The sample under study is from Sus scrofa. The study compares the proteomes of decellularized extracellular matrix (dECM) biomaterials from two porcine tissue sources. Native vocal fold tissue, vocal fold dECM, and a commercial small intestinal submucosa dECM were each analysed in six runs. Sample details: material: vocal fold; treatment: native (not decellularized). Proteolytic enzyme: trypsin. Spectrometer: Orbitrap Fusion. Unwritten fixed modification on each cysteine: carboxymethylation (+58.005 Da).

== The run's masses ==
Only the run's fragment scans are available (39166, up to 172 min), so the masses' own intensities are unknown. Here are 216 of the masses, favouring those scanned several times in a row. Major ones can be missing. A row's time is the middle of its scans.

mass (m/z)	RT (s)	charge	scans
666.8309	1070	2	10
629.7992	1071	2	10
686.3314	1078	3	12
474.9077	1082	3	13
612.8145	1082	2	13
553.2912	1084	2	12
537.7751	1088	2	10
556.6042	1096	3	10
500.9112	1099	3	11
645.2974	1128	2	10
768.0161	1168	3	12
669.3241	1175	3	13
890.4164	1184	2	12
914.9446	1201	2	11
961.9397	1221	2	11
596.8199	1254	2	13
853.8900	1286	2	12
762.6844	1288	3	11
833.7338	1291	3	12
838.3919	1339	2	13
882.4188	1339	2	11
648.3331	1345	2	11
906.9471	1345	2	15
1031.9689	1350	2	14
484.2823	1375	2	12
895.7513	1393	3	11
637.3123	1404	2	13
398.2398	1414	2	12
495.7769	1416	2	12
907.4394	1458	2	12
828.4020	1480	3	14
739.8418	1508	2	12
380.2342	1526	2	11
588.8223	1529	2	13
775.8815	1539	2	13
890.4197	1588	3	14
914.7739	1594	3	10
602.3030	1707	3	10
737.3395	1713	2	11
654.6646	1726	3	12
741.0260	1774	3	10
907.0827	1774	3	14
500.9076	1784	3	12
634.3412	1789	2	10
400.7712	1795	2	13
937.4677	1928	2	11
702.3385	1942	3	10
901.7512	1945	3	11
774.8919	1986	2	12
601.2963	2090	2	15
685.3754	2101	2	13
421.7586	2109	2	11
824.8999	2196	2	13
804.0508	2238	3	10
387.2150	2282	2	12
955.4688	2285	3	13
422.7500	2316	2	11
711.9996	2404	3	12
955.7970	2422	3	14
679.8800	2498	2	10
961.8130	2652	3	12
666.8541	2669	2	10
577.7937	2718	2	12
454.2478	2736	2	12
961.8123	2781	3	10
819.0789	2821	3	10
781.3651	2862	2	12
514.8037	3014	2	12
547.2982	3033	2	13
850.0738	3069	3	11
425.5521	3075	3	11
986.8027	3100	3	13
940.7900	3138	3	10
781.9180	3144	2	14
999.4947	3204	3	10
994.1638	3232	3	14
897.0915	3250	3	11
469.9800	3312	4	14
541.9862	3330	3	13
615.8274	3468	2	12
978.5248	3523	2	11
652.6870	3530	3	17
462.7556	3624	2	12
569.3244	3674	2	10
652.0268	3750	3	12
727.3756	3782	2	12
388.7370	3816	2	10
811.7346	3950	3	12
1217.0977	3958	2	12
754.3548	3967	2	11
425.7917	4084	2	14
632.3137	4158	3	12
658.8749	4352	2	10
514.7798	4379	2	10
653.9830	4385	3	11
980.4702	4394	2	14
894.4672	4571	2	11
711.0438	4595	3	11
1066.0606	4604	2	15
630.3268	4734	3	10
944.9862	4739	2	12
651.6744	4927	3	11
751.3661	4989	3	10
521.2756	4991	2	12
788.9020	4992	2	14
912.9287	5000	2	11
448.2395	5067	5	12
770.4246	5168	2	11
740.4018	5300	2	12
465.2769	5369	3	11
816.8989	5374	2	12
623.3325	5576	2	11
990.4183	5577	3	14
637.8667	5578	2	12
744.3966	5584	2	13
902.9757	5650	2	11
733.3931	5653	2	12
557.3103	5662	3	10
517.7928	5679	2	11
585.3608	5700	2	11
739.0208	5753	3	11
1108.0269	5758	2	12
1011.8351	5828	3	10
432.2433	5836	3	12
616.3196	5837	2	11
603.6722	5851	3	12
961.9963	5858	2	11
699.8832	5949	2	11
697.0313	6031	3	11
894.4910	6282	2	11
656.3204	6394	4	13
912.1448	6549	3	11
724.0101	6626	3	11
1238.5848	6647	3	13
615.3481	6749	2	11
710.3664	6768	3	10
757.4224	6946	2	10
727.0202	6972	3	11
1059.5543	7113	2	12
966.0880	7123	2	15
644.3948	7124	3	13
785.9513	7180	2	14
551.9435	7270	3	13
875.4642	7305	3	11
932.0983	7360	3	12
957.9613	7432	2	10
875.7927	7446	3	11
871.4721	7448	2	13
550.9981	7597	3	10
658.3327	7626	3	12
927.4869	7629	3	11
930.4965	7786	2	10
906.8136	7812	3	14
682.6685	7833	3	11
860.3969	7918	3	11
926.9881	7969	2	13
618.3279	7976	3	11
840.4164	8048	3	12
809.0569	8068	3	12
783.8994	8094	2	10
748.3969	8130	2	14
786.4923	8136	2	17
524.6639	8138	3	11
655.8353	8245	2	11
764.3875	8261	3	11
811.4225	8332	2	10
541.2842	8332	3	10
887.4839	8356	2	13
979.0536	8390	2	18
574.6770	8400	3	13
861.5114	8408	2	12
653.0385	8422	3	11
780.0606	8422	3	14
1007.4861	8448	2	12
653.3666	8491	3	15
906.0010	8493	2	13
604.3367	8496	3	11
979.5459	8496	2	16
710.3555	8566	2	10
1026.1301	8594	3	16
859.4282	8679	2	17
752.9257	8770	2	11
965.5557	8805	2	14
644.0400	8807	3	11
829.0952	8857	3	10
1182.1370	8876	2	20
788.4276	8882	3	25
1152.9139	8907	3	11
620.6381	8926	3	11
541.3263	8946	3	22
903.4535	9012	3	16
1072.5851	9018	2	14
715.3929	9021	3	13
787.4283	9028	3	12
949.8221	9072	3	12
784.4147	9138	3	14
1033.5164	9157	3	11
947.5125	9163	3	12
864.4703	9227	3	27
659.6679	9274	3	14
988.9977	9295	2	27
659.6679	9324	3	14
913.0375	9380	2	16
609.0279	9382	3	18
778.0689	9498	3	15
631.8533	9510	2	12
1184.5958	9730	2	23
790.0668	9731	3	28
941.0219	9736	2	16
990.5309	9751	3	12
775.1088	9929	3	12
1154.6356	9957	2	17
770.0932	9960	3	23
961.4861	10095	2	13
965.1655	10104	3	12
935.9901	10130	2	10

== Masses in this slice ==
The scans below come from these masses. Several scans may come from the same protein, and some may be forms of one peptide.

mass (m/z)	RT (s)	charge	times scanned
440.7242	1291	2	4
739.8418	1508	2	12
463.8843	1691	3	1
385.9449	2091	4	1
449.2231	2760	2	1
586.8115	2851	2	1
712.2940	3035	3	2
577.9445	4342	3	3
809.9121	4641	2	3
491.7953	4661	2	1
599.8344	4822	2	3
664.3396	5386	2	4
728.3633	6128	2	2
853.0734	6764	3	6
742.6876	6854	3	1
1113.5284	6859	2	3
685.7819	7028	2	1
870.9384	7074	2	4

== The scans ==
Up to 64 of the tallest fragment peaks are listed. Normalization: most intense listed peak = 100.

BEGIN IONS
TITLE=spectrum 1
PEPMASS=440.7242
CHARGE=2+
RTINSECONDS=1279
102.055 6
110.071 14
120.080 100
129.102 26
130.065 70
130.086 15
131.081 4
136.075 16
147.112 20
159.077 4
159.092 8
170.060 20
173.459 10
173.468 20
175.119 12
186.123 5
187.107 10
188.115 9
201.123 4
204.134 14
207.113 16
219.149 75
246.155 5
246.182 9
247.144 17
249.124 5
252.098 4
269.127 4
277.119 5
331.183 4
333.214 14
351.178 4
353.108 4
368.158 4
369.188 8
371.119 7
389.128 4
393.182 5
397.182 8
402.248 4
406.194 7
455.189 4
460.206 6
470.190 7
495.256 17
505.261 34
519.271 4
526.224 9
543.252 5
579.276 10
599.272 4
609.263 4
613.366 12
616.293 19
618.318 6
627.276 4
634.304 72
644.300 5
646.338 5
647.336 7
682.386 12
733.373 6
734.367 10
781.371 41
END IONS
Ranking:
1. VFEGDSVK (confidence 0.99)
Fragment matches: 147.11: y1 +K, 246.18: y2 +V, 333.21: y3 +S, 505.26: y5 +GD, 634.30: y6 +E, 781.37: y7 +F, 247.14: b2 +VF, 129.10: y1-H2O, 130.09: y1-NH3, 616.29: y6-H2O, 219.15: a2, 187.11: int SV, 249.12: int FE-CO, 277.12: int FE, 389.13: int EGDS, 102.06: Imm-E, 120.08: Imm-F

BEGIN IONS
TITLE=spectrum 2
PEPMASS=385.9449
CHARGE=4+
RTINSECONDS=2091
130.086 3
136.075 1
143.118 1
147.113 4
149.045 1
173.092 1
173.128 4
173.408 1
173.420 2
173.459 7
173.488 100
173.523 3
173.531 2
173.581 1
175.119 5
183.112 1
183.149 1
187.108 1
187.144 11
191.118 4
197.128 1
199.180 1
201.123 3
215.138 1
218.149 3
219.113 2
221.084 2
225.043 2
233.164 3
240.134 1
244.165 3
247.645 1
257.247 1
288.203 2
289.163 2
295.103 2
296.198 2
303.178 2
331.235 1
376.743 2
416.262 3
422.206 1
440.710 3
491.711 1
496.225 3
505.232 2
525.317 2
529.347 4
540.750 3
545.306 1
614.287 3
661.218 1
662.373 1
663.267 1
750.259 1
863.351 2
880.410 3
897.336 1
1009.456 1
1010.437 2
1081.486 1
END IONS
Ranking:
1. VTIFAEGCHGHLAK (confidence 0.99)
Fragment matches: 147.11: y1 +K, 218.15: y2 +A, 331.24: y3 +L, 525.32: y5 +GH, 662.37: y6 +H, 880.41: y8 +GC, 440.71: y8++, 1009.46: y9 +E, 505.23: y9++, 540.75: y10++ +A, 614.29: y11++ +F, 201.12: b2 +VT, 130.09: y1-NH3, 496.23: y9-H2O++, 183.11: b2-H2O, 296.20: b3-H2O, 173.13: a2

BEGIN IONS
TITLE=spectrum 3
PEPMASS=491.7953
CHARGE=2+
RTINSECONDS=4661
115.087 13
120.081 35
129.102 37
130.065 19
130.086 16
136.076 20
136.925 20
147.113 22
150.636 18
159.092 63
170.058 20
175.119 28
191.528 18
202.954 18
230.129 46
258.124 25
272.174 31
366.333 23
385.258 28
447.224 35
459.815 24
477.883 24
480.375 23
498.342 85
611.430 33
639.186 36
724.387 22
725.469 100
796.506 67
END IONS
Ranking:
1. WANIILPR (confidence 0.99)
Fragment matches: 175.12: y1 +R, 272.17: y2 +P, 385.26: y3 +L, 498.34: y4 +I, 611.43: y5 +I, 725.47: y6 +N, 796.51: y7 +A, 258.12: b2 +WA, 230.13: a2, 159.09: Imm-W

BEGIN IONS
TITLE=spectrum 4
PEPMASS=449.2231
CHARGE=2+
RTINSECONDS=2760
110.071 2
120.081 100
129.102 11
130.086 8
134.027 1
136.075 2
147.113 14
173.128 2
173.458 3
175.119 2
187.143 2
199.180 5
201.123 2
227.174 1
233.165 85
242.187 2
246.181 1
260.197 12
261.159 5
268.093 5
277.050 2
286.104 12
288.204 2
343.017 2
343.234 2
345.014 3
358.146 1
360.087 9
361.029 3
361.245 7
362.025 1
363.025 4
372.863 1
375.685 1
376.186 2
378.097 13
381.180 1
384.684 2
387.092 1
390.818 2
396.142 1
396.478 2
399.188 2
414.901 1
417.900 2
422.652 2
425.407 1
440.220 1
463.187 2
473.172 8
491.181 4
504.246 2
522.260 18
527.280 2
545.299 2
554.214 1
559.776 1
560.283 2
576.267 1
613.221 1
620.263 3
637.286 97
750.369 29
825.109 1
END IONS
Ranking:
1. FIDCTLK (confidence 0.99)
Fragment matches: 147.11: y1 +K, 260.20: y2 +L, 361.25: y3 +T, 522.26: y4 +C, 637.29: y5 +D, 750.37: y6 +I, 375.69: y6++, 261.16: b2 +FI, 376.19: b3 +D, 129.10: y1-H2O, 130.09: y1-NH3, 242.19: y2-H2O, 343.23: y3-H2O, 504.25: y4-H2O, 620.26: y5-NH3, 233.17: a2, 440.22: precursor-H2O++, 277.05: int DC, 360.09: int DCT-H2O, 378.10: int DCT, 491.18: int IDCT, 120.08: Imm-F

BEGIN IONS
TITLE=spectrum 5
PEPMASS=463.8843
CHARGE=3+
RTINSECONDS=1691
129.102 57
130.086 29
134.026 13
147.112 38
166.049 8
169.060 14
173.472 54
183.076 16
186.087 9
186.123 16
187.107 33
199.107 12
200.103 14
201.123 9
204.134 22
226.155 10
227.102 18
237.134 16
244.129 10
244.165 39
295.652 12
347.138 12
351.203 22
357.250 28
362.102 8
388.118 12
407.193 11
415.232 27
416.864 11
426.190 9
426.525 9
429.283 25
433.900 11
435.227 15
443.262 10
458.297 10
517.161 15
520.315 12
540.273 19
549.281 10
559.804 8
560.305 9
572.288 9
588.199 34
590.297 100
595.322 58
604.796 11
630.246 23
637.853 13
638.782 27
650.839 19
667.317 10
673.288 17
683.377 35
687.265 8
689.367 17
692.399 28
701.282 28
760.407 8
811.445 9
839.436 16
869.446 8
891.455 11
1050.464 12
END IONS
Ranking:
1. LPECEAVCGKPK (confidence 0.99)
Fragment matches: 147.11: y1 +K, 244.17: y2 +P, 429.28: y4 +GK, 590.30: y5 +C, 295.65: y5++, 689.37: y6 +V, 760.41: y7 +A, 1050.46: y9 +CE, 638.78: y11++ +PE, 426.19: y11+++, 630.25: b5, 701.28: b6 +A, 129.10: y1-H2O, 130.09: y1-NH3, 226.16: y2-H2O, 673.29: a6, 347.14: int CGK, 362.10: int CEA, 388.12: int PEC, 517.16: int PECE, 588.20: int PECEA, 687.27: int PECEAV, 426.53: y11+++ iso1

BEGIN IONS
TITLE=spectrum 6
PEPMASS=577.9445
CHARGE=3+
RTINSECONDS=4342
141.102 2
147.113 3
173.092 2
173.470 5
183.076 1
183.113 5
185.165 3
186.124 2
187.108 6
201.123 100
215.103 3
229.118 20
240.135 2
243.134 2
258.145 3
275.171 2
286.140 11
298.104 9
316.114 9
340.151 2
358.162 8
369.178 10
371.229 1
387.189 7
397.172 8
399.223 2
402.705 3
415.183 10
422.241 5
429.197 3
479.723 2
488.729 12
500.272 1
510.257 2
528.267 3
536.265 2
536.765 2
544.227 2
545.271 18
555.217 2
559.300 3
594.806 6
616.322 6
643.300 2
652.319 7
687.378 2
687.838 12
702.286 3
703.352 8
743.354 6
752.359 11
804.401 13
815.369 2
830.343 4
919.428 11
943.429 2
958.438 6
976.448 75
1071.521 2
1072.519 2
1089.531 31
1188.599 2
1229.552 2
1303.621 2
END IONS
Ranking:
1. DLEADVIGDTSGHFQK (confidence 0.99)
Fragment matches: 147.11: y1 +K, 275.17: y2 +Q, 422.24: y3 +F, 559.30: y4 +H, 616.32: y5 +G, 703.35: y6 +S, 804.40: y7 +T, 402.71: y7++, 919.43: y8 +D, 976.45: y9 +G, 488.73: y9++, 1089.53: y10 +I, 545.27: y10++, 1188.60: y11 +V, 594.81: y11++, 1303.62: y12 +D, 652.32: y12++, 687.84: y13++ +A, 752.36: y14++ +E, 229.12: b2 +DL, 358.16: b3 +E, 429.20: b4 +A, 544.23: b5 +D, 643.30: b6 +V, 258.15: y2-NH3, 958.44: y9-H2O, 479.72: y9-H2O++, 1071.52: y10-H2O, 536.27: y10-H2O++, 743.35: y14-H2O++, 340.15: b3-H2O, 201.12: a2, 187.11: int DV-CO, 215.10: int DV, 243.13: int LE, 286.14: int ADV, 298.10: int EAD-H2O, 316.11: int EAD, 387.19: int IGDT, 399.22: int ADVI, 415.18: int EADV, 536.77: y10-H2O++ iso1, 1072.52: y10-H2O iso1

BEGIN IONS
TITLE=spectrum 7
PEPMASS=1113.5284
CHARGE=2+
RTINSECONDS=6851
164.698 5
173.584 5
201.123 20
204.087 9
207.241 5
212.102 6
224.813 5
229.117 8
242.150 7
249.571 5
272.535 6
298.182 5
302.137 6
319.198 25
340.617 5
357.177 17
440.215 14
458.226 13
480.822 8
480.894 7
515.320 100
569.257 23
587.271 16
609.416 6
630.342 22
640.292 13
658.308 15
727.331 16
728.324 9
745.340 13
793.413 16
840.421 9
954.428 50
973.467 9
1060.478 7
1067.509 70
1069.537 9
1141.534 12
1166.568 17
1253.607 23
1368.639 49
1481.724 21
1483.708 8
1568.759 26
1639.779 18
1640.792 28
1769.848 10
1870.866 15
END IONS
Ranking:
1. DLQTEASLDSVLCYDPVTAK (confidence 0.99)
Fragment matches: 319.20: y3 +TAK, 515.32: y5 +PV, 630.34: y6 +D, 793.41: y7 +Y, 954.43: y8 +C, 1067.51: y9 +L, 1166.57: y10 +V, 1253.61: y11 +S, 1368.64: y12 +D, 1481.72: y13 +L, 1568.76: y14 +S, 1639.78: y15 +A, 229.12: b2 +DL, 357.18: b3 +Q, 458.23: b4 +T, 587.27: b5 +E, 658.31: b6 +A, 745.34: b7 +S, 1060.48: b10 +LDS, 440.22: b4-H2O, 569.26: b5-H2O, 640.29: b6-H2O, 727.33: b7-H2O, 840.42: b8-H2O, 1141.53: b11-H2O, 201.12: a2, 242.15: int LQ, 302.14: int TEA, 1640.79: y15 iso1

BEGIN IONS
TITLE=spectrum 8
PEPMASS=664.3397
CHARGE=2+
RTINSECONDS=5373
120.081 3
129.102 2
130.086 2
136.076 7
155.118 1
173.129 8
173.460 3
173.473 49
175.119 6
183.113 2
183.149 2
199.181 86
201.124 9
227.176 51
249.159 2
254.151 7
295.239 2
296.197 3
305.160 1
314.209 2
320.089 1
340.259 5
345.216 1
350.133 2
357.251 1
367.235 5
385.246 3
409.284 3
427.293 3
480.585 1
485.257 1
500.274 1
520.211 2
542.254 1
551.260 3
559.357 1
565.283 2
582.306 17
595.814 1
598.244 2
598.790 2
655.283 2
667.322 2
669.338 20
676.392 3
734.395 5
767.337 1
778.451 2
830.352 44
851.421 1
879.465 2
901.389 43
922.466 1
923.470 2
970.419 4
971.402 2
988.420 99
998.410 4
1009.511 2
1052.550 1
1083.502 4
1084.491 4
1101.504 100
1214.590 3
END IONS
Ranking:
1. LILSACSPYFR (confidence 0.99)
Fragment matches: 175.12: y1 +R, 485.26: y3 +YF, 582.31: y4 +P, 669.34: y5 +S, 830.35: y6 +C, 901.39: y7 +A, 988.42: y8 +S, 1101.50: y9 +L, 551.26: y9++, 1214.59: y10 +I, 227.18: b2 +LI, 340.26: b3 +L, 427.29: b4 +S, 305.16: y2-NH3, 565.28: y4-NH3, 970.42: y8-H2O, 971.40: y8-NH3, 1083.50: y9-H2O, 542.25: y9-H2O++, 598.79: y10-H2O++, 409.28: b4-H2O, 199.18: a2, 173.13: int LS-CO, 183.11: int LS-H2O, 201.12: int LS, 296.20: int ILS-H2O, 314.21: int ILS, 320.09: int SAC, 385.25: int ILSA, 120.08: Imm-F, 136.08: Imm-Y

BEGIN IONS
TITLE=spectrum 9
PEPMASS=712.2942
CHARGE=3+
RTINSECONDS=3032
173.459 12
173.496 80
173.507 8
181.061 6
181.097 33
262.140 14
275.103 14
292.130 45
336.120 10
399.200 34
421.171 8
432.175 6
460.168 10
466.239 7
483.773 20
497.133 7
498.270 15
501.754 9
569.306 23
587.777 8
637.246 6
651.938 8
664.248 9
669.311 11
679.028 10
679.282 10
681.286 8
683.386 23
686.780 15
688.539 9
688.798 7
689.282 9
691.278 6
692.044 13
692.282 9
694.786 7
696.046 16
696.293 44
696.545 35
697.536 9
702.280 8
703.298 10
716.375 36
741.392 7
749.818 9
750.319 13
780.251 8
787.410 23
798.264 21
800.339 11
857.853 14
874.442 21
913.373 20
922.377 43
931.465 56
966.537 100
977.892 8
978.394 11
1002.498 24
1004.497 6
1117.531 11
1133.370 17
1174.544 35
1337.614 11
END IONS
Ranking:
1. YQEDTCYGDAGSAFAVHDK (confidence 0.99)
Fragment matches: 262.14: y2 +DK, 399.20: y3 +H, 498.27: y4 +V, 569.31: y5 +A, 716.38: y6 +F, 787.41: y7 +A, 874.44: y8 +S, 931.47: y9 +G, 466.24: y9++, 1002.50: y10 +A, 501.75: y10++, 1117.53: y11 +D, 1174.54: y12 +G, 587.78: y12++, 1337.61: y13 +Y, 669.31: y13++, 749.82: y14++ +C, 800.34: y15++ +T, 857.85: y16++ +D, 922.38: y17++ +E, 292.13: b2 +YQ, 421.17: b3 +E, 637.25: b5 +DT, 798.26: b6 +C, 1133.37: b9 +YGD, 913.37: y17-H2O++, 977.89: y18-NH3++, 275.10: b2-NH3, 780.25: b6-H2O, 336.12: int YGD, 497.13: int CYGD, 750.32: y14++ iso1, 978.39: y18-NH3++ iso1

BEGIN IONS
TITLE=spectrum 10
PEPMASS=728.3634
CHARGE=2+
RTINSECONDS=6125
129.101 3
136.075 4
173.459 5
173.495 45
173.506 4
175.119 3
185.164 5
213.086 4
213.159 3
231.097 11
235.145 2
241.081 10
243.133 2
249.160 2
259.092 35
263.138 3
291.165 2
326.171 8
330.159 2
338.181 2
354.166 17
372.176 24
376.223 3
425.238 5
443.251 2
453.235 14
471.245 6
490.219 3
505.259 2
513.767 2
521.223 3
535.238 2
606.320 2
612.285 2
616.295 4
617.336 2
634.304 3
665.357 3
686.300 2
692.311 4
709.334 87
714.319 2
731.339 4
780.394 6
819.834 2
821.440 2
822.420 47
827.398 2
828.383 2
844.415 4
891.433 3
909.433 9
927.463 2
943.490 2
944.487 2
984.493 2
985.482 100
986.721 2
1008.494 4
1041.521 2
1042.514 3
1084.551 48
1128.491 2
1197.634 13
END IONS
Ranking:
1. EEIVYLPCIYR (confidence 0.99)
Fragment matches: 175.12: y1 +R, 338.18: y2 +Y, 612.29: y4 +CI, 709.33: y5 +P, 822.42: y6 +L, 985.48: y7 +Y, 1084.55: y8 +V, 1197.63: y9 +I, 259.09: b2 +EE, 372.18: b3 +I, 471.25: b4 +V, 634.30: b5 +Y, 692.31: y5-NH3, 241.08: b2-H2O, 354.17: b3-H2O, 453.24: b4-H2O, 616.30: b5-H2O, 231.10: a2, 443.25: a4, 185.16: int IV-CO, 213.16: int IV, 235.15: int VY-CO, 243.13: int EI, 263.14: int VY, 376.22: int IVY, 136.08: Imm-Y

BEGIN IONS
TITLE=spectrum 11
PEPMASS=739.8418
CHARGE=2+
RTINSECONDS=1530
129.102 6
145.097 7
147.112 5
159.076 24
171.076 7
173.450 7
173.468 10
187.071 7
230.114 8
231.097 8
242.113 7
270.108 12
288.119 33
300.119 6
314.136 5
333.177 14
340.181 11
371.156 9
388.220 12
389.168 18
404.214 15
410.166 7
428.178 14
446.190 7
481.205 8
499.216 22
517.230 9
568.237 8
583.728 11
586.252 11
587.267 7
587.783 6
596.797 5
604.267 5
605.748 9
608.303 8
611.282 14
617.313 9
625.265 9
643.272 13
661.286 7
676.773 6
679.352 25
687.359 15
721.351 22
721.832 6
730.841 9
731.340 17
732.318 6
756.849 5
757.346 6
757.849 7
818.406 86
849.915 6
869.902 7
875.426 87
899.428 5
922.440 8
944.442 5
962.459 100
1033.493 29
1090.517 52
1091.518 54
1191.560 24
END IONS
Ranking: unidentified

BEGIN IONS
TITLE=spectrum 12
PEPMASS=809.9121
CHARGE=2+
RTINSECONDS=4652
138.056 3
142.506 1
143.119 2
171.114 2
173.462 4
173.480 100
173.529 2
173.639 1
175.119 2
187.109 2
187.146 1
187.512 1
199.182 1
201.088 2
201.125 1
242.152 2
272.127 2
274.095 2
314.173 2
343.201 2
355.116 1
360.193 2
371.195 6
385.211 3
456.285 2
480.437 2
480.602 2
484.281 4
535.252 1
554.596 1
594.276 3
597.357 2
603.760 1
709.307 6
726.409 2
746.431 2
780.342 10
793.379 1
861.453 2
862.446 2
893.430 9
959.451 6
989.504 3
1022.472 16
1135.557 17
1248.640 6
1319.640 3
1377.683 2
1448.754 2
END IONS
Ranking:
1. VAAEILEIADTSSGDK (confidence 0.99)
Fragment matches: 594.28: y6, 709.31: y7 +D, 780.34: y8 +A, 893.43: y9 +I, 1022.47: y10 +E, 1135.56: y11 +L, 1248.64: y12 +I, 1377.68: y13 +E, 171.11: b2 +VA, 242.15: b3 +A, 371.20: b4 +E, 484.28: b5 +I, 726.41: b7 +LE, 143.12: a2, 343.20: a4, 456.29: a5, 272.13: int AAE, 314.17: int AEI, 385.21: int AAEI

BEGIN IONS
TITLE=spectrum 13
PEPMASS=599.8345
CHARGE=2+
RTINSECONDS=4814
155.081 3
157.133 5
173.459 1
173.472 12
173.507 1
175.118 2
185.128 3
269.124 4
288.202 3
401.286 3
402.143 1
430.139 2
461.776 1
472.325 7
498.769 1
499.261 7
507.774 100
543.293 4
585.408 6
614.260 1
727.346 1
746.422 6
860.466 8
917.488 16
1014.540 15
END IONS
Ranking:
1. LAPGNCLAILR (confidence 0.99)
Fragment matches: 175.12: y1 +R, 288.20: y2 +L, 401.29: y3 +I, 472.33: y4 +A, 585.41: y5 +L, 746.42: y6 +C, 860.47: y7 +N, 917.49: y8 +G, 1014.54: y9 +P, 507.77: y9++, 543.29: y10++ +A, 185.13: b2 +LA, 614.26: b6, 727.35: b7 +L, 499.26: y9-NH3++, 157.13: a2, 155.08: int PG, 269.12: int PGN, 430.14: int PGNC

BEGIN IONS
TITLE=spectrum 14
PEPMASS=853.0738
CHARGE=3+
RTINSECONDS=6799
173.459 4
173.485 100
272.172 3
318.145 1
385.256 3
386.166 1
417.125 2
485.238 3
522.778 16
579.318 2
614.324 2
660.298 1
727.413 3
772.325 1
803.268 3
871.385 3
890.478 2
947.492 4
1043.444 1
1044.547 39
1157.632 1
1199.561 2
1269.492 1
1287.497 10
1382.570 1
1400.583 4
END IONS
Ranking:
1. AGAGEVN[+0.9840]GDVGDEDLLPGYLNDIPR (confidence 0.95)
Fragment matches: 272.17: y2 +PR, 385.26: y3 +I, 614.32: y5 +ND, 727.41: y6 +L, 890.48: y7 +Y, 947.49: y8 +G, 1044.55: y9 +P, 522.78: y9++, 1157.63: y10 +L, 579.32: y10++, 386.17: b5, 485.24: b6 +V, 772.33: b9 +N[+0.9840]GD, 871.39: b10 +V, 1043.44: b12 +GD, 1287.50: b14 +ED, 1400.58: b15 +L, 1269.49: b14-H2O, 1382.57: b15-H2O, 318.15: int PGY, 417.13: int GDED, 660.30: int PGYLND

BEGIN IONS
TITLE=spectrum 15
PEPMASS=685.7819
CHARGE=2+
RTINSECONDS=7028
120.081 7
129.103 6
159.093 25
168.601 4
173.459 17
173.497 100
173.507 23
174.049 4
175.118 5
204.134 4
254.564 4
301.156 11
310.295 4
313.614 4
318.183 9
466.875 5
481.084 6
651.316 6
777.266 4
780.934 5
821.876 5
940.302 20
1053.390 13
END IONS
Ranking:
1. YPGGDCSSDIWL (confidence 0.60)
Fragment matches: 318.18: y2 +WL, 940.30: b9, 1053.39: b10 +I, 159.09: Imm-W

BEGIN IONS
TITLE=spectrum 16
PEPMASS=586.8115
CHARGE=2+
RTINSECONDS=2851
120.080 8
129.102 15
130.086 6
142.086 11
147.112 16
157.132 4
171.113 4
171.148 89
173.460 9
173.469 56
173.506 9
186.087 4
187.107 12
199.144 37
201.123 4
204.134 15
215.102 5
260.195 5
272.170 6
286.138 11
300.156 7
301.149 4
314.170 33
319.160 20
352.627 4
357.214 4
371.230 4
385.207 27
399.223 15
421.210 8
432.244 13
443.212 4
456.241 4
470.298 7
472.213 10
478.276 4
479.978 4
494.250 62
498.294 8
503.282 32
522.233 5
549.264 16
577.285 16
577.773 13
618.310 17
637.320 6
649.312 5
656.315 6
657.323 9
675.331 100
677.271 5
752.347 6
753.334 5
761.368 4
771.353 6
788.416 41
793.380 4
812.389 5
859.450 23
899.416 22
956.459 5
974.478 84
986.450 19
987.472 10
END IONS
Ranking: not identified

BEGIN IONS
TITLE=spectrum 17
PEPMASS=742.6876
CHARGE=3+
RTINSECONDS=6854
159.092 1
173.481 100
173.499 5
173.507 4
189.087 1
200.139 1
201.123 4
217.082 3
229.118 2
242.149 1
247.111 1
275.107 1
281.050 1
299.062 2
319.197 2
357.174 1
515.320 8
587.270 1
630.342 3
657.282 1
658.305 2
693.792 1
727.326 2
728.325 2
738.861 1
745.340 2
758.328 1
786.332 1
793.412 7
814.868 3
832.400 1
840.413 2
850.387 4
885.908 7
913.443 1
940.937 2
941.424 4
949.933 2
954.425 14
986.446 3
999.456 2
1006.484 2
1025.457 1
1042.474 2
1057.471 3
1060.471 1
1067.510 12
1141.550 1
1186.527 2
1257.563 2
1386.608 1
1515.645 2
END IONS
The same neutral mass as scan 7, at another charge and at about the same time. Shared peaks include that scan's b7, b10, y3, y5, y6, y7, y8 and y9.
Ranking:
1. DLQTEASLDSVLCYDPVTAK (confidence 0.99)
Fragment matches: 319.20: y3 +TAK, 515.32: y5 +PV, 630.34: y6 +D, 793.41: y7 +Y, 954.43: y8 +C, 1067.51: y9 +L, 999.46: y18++, 229.12: b2 +DL, 357.17: b3 +Q, 587.27: b5 +TE, 658.31: b6 +A, 745.34: b7 +S, 1060.47: b10 +LDS, 200.14: y2-H2O, 727.33: b7-H2O, 840.41: b8-H2O, 1042.47: b10-H2O, 1141.55: b11-H2O, 201.12: a2

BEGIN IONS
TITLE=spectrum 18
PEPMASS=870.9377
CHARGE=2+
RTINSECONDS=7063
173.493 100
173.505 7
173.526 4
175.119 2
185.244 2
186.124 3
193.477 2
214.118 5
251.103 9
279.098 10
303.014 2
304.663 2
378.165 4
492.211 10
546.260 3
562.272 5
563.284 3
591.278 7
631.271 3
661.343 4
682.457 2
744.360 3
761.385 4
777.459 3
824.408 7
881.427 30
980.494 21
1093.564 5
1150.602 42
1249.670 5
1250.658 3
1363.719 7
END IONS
Ranking:
1. DYVNVGLVGYVSGWGR (confidence 0.99)
Fragment matches: 175.12: y1 +R, 562.27: y5, 661.34: y6 +V, 824.41: y7 +Y, 881.43: y8 +G, 980.49: y9 +V, 1093.56: y10 +L, 1150.60: y11 +G, 1249.67: y12 +V, 1363.72: y13 +N, 279.10: b2 +DY, 378.17: b3 +V, 492.21: b4 +N, 591.28: b5 +V, 761.39: b7 +GL, 631.27: b6-NH3, 744.36: b7-NH3, 251.10: a2, 563.28: a5, 186.12: int VN-CO, 214.12: int VN

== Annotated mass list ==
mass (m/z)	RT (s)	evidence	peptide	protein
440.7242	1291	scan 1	VFEGDSVK	MYOT
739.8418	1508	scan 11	unknown	-
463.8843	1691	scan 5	LPECEAVCGKPK	HP
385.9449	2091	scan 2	VTIFAEGCHGHLAK	ETFDH
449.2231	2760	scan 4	FIDCTLK	KLHL41
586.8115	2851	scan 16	unknown	-
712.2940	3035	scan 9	YQEDTCYGDAGSAFAVHDK	HP
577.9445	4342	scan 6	DLEADVIGDTSGHFQK	Annexin (A0A8D1TFV6)
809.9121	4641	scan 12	VAAEILEIADTSSGDK	Annexin (A0A8D1TFV6)
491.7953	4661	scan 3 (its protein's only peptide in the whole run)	WANIILPR	IAH1 (rests on one peptide)
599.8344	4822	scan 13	LAPGNCLAILR	KLHL41
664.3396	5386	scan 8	LILSACSPYFR	KLHL41
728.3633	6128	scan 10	EEIVYLPCIYR	SELENBP1
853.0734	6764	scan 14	AGAGEVN[+0.9840]GDVGDEDLLPGYLNDIPR	KLHL41
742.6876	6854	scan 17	DLQTEASLDSVLCYDPVTAK	KLHL41
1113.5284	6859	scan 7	DLQTEASLDSVLCYDPVTAK	KLHL41
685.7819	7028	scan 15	YPGGDCSSDIWL (uncertain)	SELENBP1, if the peptide is right
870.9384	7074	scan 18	DYVNVGLVGYVSGWGR	HP

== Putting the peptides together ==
- Scans 4, 7, 8, 13, 14 and 17: 5 peptides of BBSome complex member BBS5 (KLHL41, A0A8D0JKT1). These scans cover residues 374-380, 391-401, 472-482, 615-639 and 749-768 of its 948 residues.
- Scans 5, 9 and 18: 3 peptides of Haptoglobin (HP, Q8SPS7). These scans cover residues 83-94, 212-227 and 287-305 of its 347 residues.
- Scans 6 and 12: 2 peptides of Annexin (A0A8D1TFV6). These scans cover residues 141-156 and 525-540 of its 702 residues.